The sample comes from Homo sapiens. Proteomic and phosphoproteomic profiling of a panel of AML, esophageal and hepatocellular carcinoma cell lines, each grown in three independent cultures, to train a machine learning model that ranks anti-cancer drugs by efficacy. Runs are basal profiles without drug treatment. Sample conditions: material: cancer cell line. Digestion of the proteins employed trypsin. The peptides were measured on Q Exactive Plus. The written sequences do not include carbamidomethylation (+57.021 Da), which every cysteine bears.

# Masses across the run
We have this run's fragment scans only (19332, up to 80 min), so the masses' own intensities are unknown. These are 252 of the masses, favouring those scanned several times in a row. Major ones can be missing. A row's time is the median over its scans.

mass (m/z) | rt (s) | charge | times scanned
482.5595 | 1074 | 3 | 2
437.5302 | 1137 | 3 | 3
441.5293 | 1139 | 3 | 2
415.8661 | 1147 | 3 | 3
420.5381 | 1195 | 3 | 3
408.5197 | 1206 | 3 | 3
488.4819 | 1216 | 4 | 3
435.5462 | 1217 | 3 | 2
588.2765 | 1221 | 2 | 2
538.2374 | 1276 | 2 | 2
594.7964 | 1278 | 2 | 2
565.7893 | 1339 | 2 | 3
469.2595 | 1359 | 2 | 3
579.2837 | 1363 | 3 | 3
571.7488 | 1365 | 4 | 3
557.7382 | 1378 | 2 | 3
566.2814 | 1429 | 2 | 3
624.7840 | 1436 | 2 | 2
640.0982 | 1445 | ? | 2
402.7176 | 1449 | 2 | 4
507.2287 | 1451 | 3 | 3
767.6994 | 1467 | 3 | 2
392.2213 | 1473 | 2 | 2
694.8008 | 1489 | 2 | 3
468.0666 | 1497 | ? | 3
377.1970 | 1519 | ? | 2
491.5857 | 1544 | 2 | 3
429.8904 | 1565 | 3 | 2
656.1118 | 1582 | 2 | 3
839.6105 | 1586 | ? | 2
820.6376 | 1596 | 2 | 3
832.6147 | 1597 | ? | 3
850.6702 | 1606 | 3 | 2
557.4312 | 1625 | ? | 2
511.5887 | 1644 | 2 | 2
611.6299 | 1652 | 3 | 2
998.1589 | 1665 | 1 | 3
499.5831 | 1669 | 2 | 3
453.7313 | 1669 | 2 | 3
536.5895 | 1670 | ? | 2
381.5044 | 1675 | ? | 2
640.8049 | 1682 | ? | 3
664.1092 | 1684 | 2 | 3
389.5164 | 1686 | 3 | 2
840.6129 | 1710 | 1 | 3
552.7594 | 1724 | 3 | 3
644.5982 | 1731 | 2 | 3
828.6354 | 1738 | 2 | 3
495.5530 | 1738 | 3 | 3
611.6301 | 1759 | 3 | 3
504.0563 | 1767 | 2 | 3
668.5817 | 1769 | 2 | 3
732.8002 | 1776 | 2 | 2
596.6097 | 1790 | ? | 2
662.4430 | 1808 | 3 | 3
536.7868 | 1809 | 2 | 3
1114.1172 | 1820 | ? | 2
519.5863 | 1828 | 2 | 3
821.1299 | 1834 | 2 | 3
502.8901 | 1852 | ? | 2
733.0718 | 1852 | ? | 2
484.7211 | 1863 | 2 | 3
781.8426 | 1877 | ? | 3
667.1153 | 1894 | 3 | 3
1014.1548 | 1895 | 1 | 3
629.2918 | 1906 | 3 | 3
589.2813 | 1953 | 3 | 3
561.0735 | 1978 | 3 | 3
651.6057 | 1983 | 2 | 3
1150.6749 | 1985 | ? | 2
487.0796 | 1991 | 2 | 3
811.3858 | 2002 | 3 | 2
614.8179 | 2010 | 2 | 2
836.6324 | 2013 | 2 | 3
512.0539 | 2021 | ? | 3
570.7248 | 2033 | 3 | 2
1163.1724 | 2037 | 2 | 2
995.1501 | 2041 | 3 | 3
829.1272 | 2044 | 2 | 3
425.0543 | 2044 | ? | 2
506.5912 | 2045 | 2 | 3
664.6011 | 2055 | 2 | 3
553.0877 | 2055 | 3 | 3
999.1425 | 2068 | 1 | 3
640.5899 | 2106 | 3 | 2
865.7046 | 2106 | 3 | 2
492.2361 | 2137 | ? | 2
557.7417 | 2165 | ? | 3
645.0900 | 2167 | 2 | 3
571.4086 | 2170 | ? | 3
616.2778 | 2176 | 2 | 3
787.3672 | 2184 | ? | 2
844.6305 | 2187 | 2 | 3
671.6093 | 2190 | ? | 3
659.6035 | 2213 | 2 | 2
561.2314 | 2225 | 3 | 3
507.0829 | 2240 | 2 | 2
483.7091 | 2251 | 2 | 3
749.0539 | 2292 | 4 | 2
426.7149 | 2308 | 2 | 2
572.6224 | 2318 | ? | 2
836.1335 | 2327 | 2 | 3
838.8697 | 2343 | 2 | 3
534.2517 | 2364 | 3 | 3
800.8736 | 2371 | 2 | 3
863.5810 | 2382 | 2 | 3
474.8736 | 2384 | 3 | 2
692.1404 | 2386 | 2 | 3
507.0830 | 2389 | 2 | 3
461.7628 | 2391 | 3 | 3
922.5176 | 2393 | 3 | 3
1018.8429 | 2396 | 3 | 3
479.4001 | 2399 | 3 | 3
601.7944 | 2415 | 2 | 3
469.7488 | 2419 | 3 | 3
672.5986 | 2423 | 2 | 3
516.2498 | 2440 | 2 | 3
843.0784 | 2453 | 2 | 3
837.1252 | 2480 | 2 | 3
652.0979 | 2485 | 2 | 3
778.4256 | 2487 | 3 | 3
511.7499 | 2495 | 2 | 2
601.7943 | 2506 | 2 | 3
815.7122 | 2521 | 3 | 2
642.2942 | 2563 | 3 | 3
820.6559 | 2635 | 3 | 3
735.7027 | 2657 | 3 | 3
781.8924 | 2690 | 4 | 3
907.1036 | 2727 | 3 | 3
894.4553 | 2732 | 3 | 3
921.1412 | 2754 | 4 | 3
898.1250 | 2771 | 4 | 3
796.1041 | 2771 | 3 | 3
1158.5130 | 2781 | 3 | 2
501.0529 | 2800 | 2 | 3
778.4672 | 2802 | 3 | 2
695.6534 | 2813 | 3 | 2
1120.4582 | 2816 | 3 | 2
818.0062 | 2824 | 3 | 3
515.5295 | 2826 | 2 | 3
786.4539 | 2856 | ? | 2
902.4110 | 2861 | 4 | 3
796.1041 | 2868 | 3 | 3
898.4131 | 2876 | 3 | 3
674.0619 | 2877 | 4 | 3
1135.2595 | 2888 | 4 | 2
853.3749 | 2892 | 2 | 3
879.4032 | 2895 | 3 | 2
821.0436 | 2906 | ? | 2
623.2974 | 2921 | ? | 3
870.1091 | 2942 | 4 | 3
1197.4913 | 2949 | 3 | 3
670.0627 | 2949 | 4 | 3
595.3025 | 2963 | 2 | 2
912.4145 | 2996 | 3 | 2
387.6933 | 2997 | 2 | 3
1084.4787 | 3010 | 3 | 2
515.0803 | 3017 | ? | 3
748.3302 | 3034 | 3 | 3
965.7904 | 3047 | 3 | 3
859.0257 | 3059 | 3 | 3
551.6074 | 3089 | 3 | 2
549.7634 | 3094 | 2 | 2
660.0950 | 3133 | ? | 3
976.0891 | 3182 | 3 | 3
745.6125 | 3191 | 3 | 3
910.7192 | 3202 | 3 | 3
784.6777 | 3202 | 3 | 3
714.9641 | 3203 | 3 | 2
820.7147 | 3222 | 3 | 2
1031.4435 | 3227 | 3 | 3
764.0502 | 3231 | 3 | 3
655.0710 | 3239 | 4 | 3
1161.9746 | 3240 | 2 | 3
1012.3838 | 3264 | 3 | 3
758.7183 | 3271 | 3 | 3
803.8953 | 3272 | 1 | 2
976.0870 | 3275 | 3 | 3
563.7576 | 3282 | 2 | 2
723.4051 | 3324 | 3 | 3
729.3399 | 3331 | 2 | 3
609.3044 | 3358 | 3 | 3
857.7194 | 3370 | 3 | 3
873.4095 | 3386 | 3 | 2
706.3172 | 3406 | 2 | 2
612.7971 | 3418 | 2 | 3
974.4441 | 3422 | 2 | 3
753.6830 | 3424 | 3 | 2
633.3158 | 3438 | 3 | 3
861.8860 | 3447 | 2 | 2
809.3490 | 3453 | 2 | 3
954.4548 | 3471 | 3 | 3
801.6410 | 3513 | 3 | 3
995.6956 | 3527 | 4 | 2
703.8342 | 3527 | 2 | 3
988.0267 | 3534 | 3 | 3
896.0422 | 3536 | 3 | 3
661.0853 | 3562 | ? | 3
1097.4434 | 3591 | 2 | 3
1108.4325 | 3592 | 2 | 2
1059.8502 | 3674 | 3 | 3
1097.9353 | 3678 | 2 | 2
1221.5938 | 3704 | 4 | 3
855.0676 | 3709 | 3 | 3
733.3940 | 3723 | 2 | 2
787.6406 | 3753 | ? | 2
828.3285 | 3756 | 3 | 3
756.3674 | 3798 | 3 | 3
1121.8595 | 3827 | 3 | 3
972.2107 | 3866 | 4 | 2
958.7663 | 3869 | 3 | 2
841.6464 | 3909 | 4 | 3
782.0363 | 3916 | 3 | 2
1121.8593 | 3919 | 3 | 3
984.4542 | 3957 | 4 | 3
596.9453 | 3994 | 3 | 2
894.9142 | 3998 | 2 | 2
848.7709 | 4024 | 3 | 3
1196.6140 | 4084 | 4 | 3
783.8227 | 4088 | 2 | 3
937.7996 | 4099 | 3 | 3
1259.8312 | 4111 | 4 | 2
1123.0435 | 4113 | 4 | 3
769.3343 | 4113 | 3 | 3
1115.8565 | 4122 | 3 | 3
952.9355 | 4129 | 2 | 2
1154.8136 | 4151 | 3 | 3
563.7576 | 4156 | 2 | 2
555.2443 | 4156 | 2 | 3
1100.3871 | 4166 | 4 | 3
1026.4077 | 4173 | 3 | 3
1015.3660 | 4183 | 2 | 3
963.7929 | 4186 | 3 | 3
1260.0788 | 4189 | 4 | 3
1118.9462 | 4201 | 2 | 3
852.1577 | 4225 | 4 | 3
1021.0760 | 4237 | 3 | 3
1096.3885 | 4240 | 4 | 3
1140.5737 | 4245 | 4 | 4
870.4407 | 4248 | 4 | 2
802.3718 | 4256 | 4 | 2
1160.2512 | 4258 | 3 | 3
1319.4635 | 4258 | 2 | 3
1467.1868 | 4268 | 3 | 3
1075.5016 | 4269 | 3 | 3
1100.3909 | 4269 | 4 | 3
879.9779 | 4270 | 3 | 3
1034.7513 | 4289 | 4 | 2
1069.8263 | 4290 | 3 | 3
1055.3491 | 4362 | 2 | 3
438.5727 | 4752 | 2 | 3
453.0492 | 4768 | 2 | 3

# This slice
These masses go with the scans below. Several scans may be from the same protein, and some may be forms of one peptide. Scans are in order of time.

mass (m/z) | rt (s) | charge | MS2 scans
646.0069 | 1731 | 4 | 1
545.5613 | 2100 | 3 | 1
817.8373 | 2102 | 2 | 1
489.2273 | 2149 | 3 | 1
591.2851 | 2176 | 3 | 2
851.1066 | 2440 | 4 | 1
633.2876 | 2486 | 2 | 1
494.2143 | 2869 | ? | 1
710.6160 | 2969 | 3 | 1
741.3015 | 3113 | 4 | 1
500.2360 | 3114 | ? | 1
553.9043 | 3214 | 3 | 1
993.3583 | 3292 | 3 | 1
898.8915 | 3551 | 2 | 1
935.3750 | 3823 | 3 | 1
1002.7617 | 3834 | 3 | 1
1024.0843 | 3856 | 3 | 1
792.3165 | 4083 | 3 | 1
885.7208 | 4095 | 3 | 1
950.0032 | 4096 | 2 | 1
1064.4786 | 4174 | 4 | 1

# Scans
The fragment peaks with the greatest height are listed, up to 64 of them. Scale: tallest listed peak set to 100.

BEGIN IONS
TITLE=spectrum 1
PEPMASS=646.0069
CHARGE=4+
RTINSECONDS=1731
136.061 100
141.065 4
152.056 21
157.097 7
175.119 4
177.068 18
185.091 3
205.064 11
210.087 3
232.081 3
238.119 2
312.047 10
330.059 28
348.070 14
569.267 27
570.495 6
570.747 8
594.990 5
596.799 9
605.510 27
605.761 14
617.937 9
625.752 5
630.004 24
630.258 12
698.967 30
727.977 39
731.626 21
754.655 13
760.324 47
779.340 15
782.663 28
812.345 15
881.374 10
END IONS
Candidate peptides:
* M(ox)GPSGGEGMEPERRDS(ph)QDGSSYR, probability 50%
* M(ox)GPS(ph)GGEGMEPERRDSQDGSSYR, probability 35%
From: LIM and SH3 domain protein 1 (LASP1, Q14847)
Peak labels for the leading candidate:
  175.119 y1
  569.267 y5
  812.345 y7
  731.626 y19+++
  594.990 y21++++
  205.064 b2
  141.065 b2-CH4SO
  238.119 b3-CH4SO
  177.068 a2
  630.004 precursor-CH4SO++++
  630.258 precursor-CH4SO++++ isotope

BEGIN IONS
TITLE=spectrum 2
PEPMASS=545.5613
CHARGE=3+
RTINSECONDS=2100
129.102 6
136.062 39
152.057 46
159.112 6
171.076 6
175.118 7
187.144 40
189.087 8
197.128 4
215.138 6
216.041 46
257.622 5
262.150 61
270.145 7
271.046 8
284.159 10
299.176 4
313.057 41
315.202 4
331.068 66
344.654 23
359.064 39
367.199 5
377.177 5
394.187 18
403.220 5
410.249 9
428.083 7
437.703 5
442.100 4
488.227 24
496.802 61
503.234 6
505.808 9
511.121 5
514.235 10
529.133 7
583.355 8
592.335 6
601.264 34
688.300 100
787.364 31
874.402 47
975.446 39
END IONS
Candidate peptides:
* DY(ph)STLTSVSSHDSR, probability 98%
From: Integrin beta-4 (ITGB4, P16144)
Peak labels:
  175.118 y1
  262.150 y2
  377.177 y3
  514.235 y4
  257.622 y4++
  601.264 y5
  688.300 y6
  344.654 y6++
  787.364 y7
  394.187 y7++
  874.402 y8
  437.703 y8++
  975.446 y9
  488.227 y9++
  359.064 b2
  428.083 b3-H2O
  529.133 b4-H2O
  331.068 a2
  171.076 int(ST-H2O)
  187.144 int(TL-CO)
  189.087 int(ST)
  197.128 int(TL-H2O)
  215.138 int(TL)
  403.220 int(STLT)
  216.041 immonium Y(ph)

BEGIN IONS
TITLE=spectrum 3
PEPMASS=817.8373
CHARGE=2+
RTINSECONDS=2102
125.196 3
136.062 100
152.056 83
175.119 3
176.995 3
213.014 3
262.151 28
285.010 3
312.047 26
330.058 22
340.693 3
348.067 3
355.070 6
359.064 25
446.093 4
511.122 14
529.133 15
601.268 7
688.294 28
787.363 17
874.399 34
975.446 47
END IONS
The same neutral mass as scan 2, in a different charge state and at about the same time. Shared peaks include that scan's b2, y1, y2, y5, y6, y7, y8 and y9.
Candidate peptides:
* DY(ph)STLTSVSSHDSR, probability 98%
From: Integrin beta-4 (ITGB4, P16144)
Peak labels:
  175.119 y1
  262.151 y2
  601.268 y5
  688.294 y6
  787.363 y7
  874.399 y8
  975.446 y9
  359.064 b2
  446.093 b3
  529.133 b4-H2O

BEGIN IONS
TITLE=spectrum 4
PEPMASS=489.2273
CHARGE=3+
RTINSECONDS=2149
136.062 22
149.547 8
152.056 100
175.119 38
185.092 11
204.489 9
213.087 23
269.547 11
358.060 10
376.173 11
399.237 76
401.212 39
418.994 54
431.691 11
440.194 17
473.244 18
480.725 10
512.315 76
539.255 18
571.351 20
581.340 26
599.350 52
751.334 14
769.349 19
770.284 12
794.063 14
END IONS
Candidate peptides:
* RLEISPDSS(ph)PER, probability 75%
* RLEISPDS(ph)SPER, probability 25%
From: Plakophilin-2 (PKP2, Q99959)
Peak labels for the leading candidate:
  175.119 y1
  401.212 y3
  770.284 y6
  399.237 b3
  512.315 b4
  599.350 b5
  769.349 y7-H3PO4
  581.340 b5-H2O
  185.092 int(SP)
  213.087 int(PD)

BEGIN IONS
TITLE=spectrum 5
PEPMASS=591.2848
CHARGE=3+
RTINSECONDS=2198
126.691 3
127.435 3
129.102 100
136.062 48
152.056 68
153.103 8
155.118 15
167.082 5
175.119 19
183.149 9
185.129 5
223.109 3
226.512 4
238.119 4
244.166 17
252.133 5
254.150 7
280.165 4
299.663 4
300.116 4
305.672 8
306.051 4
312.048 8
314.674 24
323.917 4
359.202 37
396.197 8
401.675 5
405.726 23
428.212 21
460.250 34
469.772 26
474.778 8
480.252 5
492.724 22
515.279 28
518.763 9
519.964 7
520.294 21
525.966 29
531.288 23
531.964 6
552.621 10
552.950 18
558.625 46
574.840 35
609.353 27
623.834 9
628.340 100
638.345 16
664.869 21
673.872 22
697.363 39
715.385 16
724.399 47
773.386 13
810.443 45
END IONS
Candidate peptides:
* KTES(ph)PIKLS(ph)PATPSR, probability 70%
* KT(ph)ESPIKLS(ph)PATPSR, probability 30%
From: ATPase MORC2 (MORC2, Q9Y6X9)
Peak labels for the leading candidate:
  175.119 y1
  359.202 y3
  460.250 y4
  531.288 y5
  628.340 y6
  314.674 y6++
  518.763 y9++
  623.834 y11++
  305.672 y6-H2O++
  697.363 y7-H3PO4
  810.443 y8-H3PO4
  405.726 y8-H3PO4++
  469.772 y9-H3PO4++
  574.840 y11-H3PO4++
  773.386 y14-H3PO4++
  428.212 b4-H3PO4
  638.345 b6-H3PO4
  480.252 b8-H2O++
  558.625 precursor-H3PO4+++

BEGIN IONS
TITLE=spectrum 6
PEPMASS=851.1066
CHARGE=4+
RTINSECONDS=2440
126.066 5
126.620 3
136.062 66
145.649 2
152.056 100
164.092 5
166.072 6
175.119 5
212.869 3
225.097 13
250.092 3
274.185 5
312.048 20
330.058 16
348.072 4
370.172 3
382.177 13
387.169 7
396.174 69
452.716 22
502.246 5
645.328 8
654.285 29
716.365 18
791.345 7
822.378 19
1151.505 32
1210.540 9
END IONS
Candidate peptides:
* HSSDINHLVTQGRES(ph)PEGS(ph)YTDDANQEVR, probability 35%
* HSSDINHLVT(ph)QGRES(ph)PEGSYTDDANQEVR, probability 15%
* HSSDINHLVTQGRES(ph)PEGSY(ph)TDDANQEVR, probability 10%
* HSSDINHLVTQGRES(ph)PEGSYT(ph)DDANQEVR, probability 10%
From: Formin-binding protein 1-like (FNBP1L, Q5T0N5), if the peptide is right
Peak labels for the leading candidate:
  175.119 y1
  274.185 y2
  645.328 y5
  716.365 y6
  1210.540 y10
  225.097 b2
  654.285 b6
  791.345 b7
  396.174 b7++
  452.716 b8++
  502.246 b9++
  387.169 b7-H2O++

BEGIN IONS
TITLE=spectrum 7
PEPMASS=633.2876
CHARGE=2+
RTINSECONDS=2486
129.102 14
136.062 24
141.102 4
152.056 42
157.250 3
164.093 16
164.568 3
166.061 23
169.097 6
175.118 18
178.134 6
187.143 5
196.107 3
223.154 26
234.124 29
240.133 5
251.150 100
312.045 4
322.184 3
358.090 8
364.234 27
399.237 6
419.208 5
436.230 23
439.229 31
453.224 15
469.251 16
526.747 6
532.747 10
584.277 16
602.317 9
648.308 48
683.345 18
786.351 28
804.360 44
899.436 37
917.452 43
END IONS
Candidate peptides:
* LHLSS(ph)PDNFR, probability 75%
* LHLS(ph)SPDNFR, probability 20%
From: Unconventional myosin-VI (MYO6, Q9UM54)
Peak labels for the leading candidate:
  175.118 y1
  322.184 y2
  436.230 y3
  648.308 y5
  251.150 b2
  364.234 b3
  804.360 y7-H3PO4
  917.452 y8-H3PO4
  223.154 a2

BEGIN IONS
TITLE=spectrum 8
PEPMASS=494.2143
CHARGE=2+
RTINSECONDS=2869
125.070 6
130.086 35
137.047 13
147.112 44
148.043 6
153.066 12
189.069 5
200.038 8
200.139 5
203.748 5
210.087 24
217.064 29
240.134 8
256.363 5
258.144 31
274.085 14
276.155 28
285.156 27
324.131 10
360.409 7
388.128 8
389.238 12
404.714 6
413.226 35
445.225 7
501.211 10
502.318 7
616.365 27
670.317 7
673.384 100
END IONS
Candidate peptides:
* S(ph)M(ox)GNLLEK, probability 99%
From: Plakophilin-2 (PKP2, Q99959)
Peak labels:
  147.112 y1
  276.155 y2
  389.238 y3
  502.318 y4
  616.365 y5
  673.384 y6
  130.086 y1-NH3
  258.144 y2-H2O
  217.064 b2-H3PO4
  274.085 b3-H3PO4
  388.128 b4-H3PO4
  501.211 b5-H3PO4
  445.225 precursor-H3PO4++
  285.156 int(GNL)

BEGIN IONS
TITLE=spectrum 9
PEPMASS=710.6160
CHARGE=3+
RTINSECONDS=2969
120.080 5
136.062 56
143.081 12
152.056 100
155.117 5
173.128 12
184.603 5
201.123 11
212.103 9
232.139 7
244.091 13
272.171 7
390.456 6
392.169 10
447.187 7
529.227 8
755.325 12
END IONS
Candidate peptides:
* AAS(ph)IENVLQDSS(ph)PEHCGR, probability 40%
* AASIENVLQDS(ph)S(ph)PEHCGR, probability 35%
* AAS(ph)IENVLQDS(ph)SPEHCGR, probability 10%
From: E3 ubiquitin-protein ligase MGRN1 (MGRN1, O60291)
Peak labels for the leading candidate:
  232.139 y2
  392.169 y3
  529.227 y4
  755.325 y6
  143.081 b2
  212.103 b3-H3PO4

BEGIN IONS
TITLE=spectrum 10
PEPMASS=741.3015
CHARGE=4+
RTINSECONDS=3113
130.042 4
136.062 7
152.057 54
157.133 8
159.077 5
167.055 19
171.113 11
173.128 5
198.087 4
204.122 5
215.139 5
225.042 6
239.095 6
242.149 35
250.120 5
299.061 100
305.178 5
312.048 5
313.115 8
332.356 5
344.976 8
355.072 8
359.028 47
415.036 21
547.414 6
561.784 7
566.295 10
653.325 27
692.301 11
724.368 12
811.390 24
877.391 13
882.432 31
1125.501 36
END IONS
Candidate peptides:
* DSQDAS(ph)AEQSDHDDEVASLASASGGFGTK, probability 20%
* DS(ph)QDASAEQSDHDDEVASLASASGGFGTK, probability 15%
* DSQDASAEQS(ph)DHDDEVASLASASGGFGTK, probability 15%
* DSQDASAEQSDHDDEVAS(ph)LASASGGFGTK, probability 15%
From: Enhancer of mRNA-decapping protein 4 (EDC4, Q6P2E9), if the peptide is right
Peak labels for the leading candidate:
  305.178 y3
  566.295 y6
  653.325 y7
  724.368 y8
  811.390 y9
  882.432 y10
  313.115 b3-H2O

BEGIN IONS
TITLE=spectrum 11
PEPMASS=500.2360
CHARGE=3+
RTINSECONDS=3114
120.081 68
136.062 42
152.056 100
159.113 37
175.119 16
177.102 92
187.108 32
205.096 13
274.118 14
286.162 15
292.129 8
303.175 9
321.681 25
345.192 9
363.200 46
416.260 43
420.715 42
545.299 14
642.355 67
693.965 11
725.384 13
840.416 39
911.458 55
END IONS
Candidate peptides:
* GFSVVADT(ph)PELQR, probability 99%
From: LIM and SH3 domain protein 1 (LASP1, Q14847)
Peak labels:
  175.119 y1
  303.175 y2
  416.260 y3
  545.299 y4
  642.355 y5
  321.681 y5++
  205.096 b2
  292.129 b3
  725.384 y6-H3PO4
  363.200 y6-H3PO4++
  840.416 y7-H3PO4
  420.715 y7-H3PO4++
  911.458 y8-H3PO4
  274.118 b3-H2O
  177.102 a2
  159.113 int(SV-CO)
  187.108 int(SV)
  120.081 immonium F

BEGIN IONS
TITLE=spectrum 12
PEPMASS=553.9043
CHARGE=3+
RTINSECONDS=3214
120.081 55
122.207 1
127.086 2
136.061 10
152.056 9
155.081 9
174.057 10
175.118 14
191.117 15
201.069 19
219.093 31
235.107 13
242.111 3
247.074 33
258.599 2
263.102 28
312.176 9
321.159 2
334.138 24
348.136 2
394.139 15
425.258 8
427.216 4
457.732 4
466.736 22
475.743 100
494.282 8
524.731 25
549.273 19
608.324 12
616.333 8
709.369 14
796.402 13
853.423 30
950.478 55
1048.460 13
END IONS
Candidate peptides:
* MDFAFPGSTNS(ph)LHR, probability 98%
From: Integrin beta-4 (ITGB4, P16144)
Peak labels:
  175.118 y1
  312.176 y2
  425.258 y3
  1048.460 y9
  524.731 y9++
  247.074 b2
  394.139 b3
  494.282 y4-H3PO4
  608.324 y5-H3PO4
  709.369 y6-H3PO4
  796.402 y7-H3PO4
  853.423 y8-H3PO4
  427.216 y8-H3PO4++
  950.478 y9-H3PO4
  475.743 y9-H3PO4++
  549.273 y10-H3PO4++
  127.086 int(PG-CO)
  155.081 int(PG)
  235.107 int(DF-CO)
  242.111 int(PGS)
  263.102 int(DF)
  334.138 int(DFA)
  120.081 immonium F

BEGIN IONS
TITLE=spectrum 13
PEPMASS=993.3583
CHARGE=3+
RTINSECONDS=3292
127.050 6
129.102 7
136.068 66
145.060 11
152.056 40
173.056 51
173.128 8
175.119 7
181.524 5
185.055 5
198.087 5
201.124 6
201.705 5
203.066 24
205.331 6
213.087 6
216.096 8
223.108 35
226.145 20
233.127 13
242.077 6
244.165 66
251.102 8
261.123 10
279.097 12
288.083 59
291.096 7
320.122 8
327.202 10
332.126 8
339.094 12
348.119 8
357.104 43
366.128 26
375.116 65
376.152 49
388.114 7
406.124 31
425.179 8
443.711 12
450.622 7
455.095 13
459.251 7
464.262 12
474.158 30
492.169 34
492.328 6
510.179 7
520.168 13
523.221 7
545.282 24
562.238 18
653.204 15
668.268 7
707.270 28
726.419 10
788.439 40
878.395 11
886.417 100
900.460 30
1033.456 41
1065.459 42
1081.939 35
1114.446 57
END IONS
Candidate peptides:
* DGDSYDPY(ph)DFSDTEEEM(ox)PQVHT(ph)PK, probability 40%
* DGDSYDPYDFS(ph)DTEEEM(ox)PQVHT(ph)PK, probability 25%
* DGDSYDPYDFSDT(ph)EEEM(ox)PQVHT(ph)PK, probability 25%
From: DNA replication licensing factor MCM3 (MCM3, P25205)
Peak labels for the leading candidate:
  244.165 y2
  425.179 y3
  562.238 y4
  886.417 y7
  443.711 y7++
  1033.456 y8
  173.056 b2
  288.083 b3
  375.116 b4
  653.204 b6
  129.102 y1-H2O
  327.202 y3-H3PO4
  464.262 y4-H3PO4
  788.439 y7-H3PO4
  1114.446 y18-H3PO4++
  357.104 b4-H2O
  520.168 b5-H2O
  145.060 a2
  185.055 int(DS-H2O)
  203.066 int(DS)
  213.087 int(DP)
  223.108 int(SY-CO)
  251.102 int(SY)
  279.097 int(YD)
  348.119 int(DSY-H2O)
  366.128 int(DSY)
  376.152 int(YDP)
  388.114 int(EEM(ox)-H2O)
  406.124 int(EEM(ox))

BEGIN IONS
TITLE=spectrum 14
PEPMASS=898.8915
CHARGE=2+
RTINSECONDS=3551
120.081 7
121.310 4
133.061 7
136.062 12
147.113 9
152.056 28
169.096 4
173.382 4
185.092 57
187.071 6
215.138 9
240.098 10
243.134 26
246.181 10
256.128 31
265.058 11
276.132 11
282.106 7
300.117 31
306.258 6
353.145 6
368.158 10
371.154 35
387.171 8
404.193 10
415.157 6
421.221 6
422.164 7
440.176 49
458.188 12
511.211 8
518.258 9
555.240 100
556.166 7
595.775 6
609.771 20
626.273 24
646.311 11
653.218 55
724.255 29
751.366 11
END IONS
Candidate peptides:
* LEFQQQLGEAPSDAS(ph)P, probability 99%
From: Bublin coiled-coil protein (BBLN, Q9BUW7)
Peak labels:
  556.166 y5
  653.218 y6
  724.255 y7
  243.134 b2
  518.258 b4
  185.092 y2-H3PO4
  265.058 y2-H2O
  256.128 y3-H3PO4
  371.154 y4-H3PO4
  458.188 y5-H3PO4
  555.240 y6-H3PO4
  626.273 y7-H3PO4
  215.138 a2
  169.096 int(AP)
  187.071 int(GE)
  276.132 int(FQ)
  282.106 int(PSD-H2O)
  300.117 int(PSD)
  404.193 int(FQQ)
  120.081 immonium F

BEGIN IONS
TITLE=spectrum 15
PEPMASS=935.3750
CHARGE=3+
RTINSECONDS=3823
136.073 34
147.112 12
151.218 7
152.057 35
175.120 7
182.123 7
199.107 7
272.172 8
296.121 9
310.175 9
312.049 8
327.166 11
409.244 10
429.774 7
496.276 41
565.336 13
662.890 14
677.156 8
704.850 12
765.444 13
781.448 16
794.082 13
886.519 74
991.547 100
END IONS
Candidate peptides:
* AAYGDLS(ph)S(ph)EEEEENEPESLGVVYK, probability 45%
* AAY(ph)GDLS(ph)SEEEEENEPESLGVVYK, probability 25%
* AAY(ph)GDLSS(ph)EEEEENEPESLGVVYK, probability 20%
From: E3 ubiquitin-protein ligase RNF113A (RNF113A, O15541)
Peak labels for the leading candidate:
  147.112 y1
  310.175 y2
  409.244 y3
  565.336 y5
  765.444 y7
  991.547 y9
  496.276 y9++

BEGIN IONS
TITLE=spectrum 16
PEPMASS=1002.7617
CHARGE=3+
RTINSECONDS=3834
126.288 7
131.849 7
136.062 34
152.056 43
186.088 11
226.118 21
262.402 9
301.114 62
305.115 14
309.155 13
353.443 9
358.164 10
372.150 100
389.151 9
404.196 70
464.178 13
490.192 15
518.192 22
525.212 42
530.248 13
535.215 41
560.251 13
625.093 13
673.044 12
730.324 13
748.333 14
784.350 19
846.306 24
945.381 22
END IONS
Candidate peptides:
* DANAYPQTVNEDICVEELVTSSS(ph)PCK, probability 70%
* DANAYPQTVNEDICVEELVTSS(ph)SPCK, probability 15%
From: Breast cancer type 2 susceptibility protein (BRCA2, P51587)
Peak labels for the leading candidate:
  404.196 y3
  846.306 y7
  945.381 y8
  301.114 b3
  372.150 b4
  535.215 b5
  560.251 y5-H3PO4
  748.333 y7-H3PO4
  518.192 b5-NH3
  186.088 int(AN)
  226.118 int(PQ)
  389.151 int(DIC)

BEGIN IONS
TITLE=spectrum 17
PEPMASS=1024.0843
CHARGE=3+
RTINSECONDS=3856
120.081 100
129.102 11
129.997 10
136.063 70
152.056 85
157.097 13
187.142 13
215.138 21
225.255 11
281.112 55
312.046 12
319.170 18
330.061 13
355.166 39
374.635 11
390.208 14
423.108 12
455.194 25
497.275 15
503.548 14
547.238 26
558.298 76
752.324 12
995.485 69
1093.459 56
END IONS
Candidate peptides:
* TISIDENMEPS(ph)PTGDFYPSPSS(ph)PAAGSR, probability 30%
* TIS(ph)IDENMEPSPTGDFYPSPSS(ph)PAAGSR, probability 10%
* TISIDENMEPS(ph)PTGDFYPSPS(ph)SPAAGSR, probability 5%
From: Nuclear factor 1 B-type (NFIB, O00712), if the peptide is right
Peak labels for the leading candidate:
  319.170 y3
  390.208 y4
  558.298 y6
  455.194 y9++
  1093.459 y11
  547.238 y11++
  215.138 b2
  995.485 y11-H3PO4
  187.142 a2
  120.081 immonium F

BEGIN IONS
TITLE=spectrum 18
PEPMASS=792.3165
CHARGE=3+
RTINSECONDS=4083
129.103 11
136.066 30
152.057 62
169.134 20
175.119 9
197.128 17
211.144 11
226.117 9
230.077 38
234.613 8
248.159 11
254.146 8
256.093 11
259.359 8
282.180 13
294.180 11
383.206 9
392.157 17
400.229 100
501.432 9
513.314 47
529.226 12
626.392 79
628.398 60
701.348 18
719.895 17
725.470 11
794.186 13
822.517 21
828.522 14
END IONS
Candidate peptides:
* DS(ph)ALQDTDDS(ph)DDDPVLIPGAR, probability 50%
* DS(ph)ALQDT(ph)DDSDDDPVLIPGAR, probability 25%
* DSALQDT(ph)DDS(ph)DDDPVLIPGAR, probability 15%
From: DDB1- and CUL4-associated factor 6 (DCAF6, Q58WW2)
Peak labels for the leading candidate:
  175.119 y1
  400.229 y4
  513.314 y5
  626.392 y6
  725.470 y7
  822.517 y8
  383.206 y4-NH3
  256.093 b3-H3PO4
  169.134 int(PV-CO)
  197.128 int(PV)
  211.144 int(IP)
  226.117 int(PGA)

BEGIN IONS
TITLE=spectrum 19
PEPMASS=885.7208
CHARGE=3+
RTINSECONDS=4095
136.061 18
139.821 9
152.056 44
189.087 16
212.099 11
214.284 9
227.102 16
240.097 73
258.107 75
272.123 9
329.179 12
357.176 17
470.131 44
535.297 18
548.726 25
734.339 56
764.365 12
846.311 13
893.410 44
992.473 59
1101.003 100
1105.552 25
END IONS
Candidate peptides:
* TSS(ph)VPEY(ph)VYNLHLVENDFVGGR, probability 40%
* TSS(ph)VPEYVY(ph)NLHLVENDFVGGR, probability 30%
* TS(ph)SVPEY(ph)VYNLHLVENDFVGGR, probability 5%
From: Plakophilin-2 (PKP2, Q99959), if the peptide is right
Peak labels for the leading candidate:
  535.297 y5
  764.365 y7
  893.410 y8
  992.473 y9
  1105.552 y10
  1101.003 y18++
  189.087 b2
  258.107 b3-H3PO4
  357.176 b4-H3PO4
  227.102 int(PE)
  470.131 int(PEY(ph))

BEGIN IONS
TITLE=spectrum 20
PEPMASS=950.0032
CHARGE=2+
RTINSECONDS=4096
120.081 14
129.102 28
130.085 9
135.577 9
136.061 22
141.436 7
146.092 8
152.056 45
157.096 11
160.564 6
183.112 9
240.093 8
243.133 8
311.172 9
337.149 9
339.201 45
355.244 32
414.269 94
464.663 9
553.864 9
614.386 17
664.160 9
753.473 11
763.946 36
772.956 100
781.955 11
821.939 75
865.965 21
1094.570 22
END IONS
Candidate peptides:
* QQPPLGPSSS(ph)LLSLPGLK, probability 30%
* QQPPLGPSS(ph)SLLSLPGLK, probability 15%
* QQPPLGPS(ph)SSLLSLPGLK, probability 10%
From: TBC1 domain family member 10B (TBC1D10B, Q4KMP7), if the peptide is right
Peak labels for the leading candidate:
  414.269 y4
  614.386 y6
  1094.570 y10
  821.939 y16++
  129.102 y1-H2O
  130.085 y1-NH3
  772.956 y16-H3PO4++
  337.149 b3-NH3

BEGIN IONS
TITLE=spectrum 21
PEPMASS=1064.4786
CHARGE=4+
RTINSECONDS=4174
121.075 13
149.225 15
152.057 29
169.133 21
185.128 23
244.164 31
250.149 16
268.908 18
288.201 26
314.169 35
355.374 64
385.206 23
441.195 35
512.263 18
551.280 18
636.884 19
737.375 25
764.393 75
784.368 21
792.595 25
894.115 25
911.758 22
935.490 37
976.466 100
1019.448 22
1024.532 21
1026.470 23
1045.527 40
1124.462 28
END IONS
Candidate peptides: unassigned

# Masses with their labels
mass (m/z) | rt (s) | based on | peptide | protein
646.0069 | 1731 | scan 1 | M(ox)GPSGGEGMEPERRDS(ph)QDGSSYR (site uncertain) | LASP1
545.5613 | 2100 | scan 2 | DY(ph)STLTSVSSHDSR | ITGB4
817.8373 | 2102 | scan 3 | DY(ph)STLTSVSSHDSR | ITGB4
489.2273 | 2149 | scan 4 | RLEISPDSS(ph)PER (site uncertain) | PKP2
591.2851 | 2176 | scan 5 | KTES(ph)PIKLS(ph)PATPSR (site uncertain) | MORC2
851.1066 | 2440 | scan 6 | HSSDINHLVTQGRES(ph)PEGS(ph)YTDDANQEVR (only a guess) | FNBP1L, if the peptide is right
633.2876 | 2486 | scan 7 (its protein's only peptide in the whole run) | LHLSS(ph)PDNFR (site uncertain) | MYO6 (rests on one peptide)
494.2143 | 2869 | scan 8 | S(ph)M(ox)GNLLEK | PKP2
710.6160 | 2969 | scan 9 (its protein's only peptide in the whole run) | AAS(ph)IENVLQDSS(ph)PEHCGR (site uncertain) | MGRN1 (rests on one peptide)
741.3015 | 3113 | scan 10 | DSQDAS(ph)AEQSDHDDEVASLASASGGFGTK (only a guess) | EDC4, if the peptide is right
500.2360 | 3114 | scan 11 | GFSVVADT(ph)PELQR | LASP1
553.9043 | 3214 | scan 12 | MDFAFPGSTNS(ph)LHR | ITGB4
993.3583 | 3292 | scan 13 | DGDSYDPY(ph)DFSDTEEEM(ox)PQVHT(ph)PK (site uncertain) | MCM3
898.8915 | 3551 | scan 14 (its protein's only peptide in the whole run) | LEFQQQLGEAPSDAS(ph)P | BBLN (rests on one peptide)
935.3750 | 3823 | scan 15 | AAYGDLS(ph)S(ph)EEEEENEPESLGVVYK (site uncertain) | RNF113A
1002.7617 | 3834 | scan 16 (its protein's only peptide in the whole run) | DANAYPQTVNEDICVEELVTSSS(ph)PCK (site uncertain) | BRCA2 (rests on one peptide)
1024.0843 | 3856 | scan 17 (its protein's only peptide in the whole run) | TISIDENMEPS(ph)PTGDFYPSPSS(ph)PAAGSR (only a guess) | NFIB, if the peptide is right (rests on one peptide)
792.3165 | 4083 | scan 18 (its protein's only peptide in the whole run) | DS(ph)ALQDTDDS(ph)DDDPVLIPGAR (site uncertain) | DCAF6 (rests on one peptide)
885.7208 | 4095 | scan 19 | TSS(ph)VPEY(ph)VYNLHLVENDFVGGR (only a guess) | PKP2, if the peptide is right
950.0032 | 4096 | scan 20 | QQPPLGPSSS(ph)LLSLPGLK (only a guess) | TBC1D10B, if the peptide is right
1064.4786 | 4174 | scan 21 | unassigned | -

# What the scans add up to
- Scans 1 and 11: 2 peptides of LIM and SH3 domain protein 1 (LASP1, Q14847). These scans cover residues 97-109 and 131-153 of its 261 residues.
- Scans 2, 3 and 12: 2 peptides of Integrin beta-4 (ITGB4, P16144). These scans cover residues 1447-1460 and 1509-1522 of its 1822 residues.
- Scans 4 and 8: 2 peptides of Plakophilin-2 (PKP2, Q99959). These scans cover residues 147-158 and 251-258 of its 881 residues. Scan 19 may belong here too.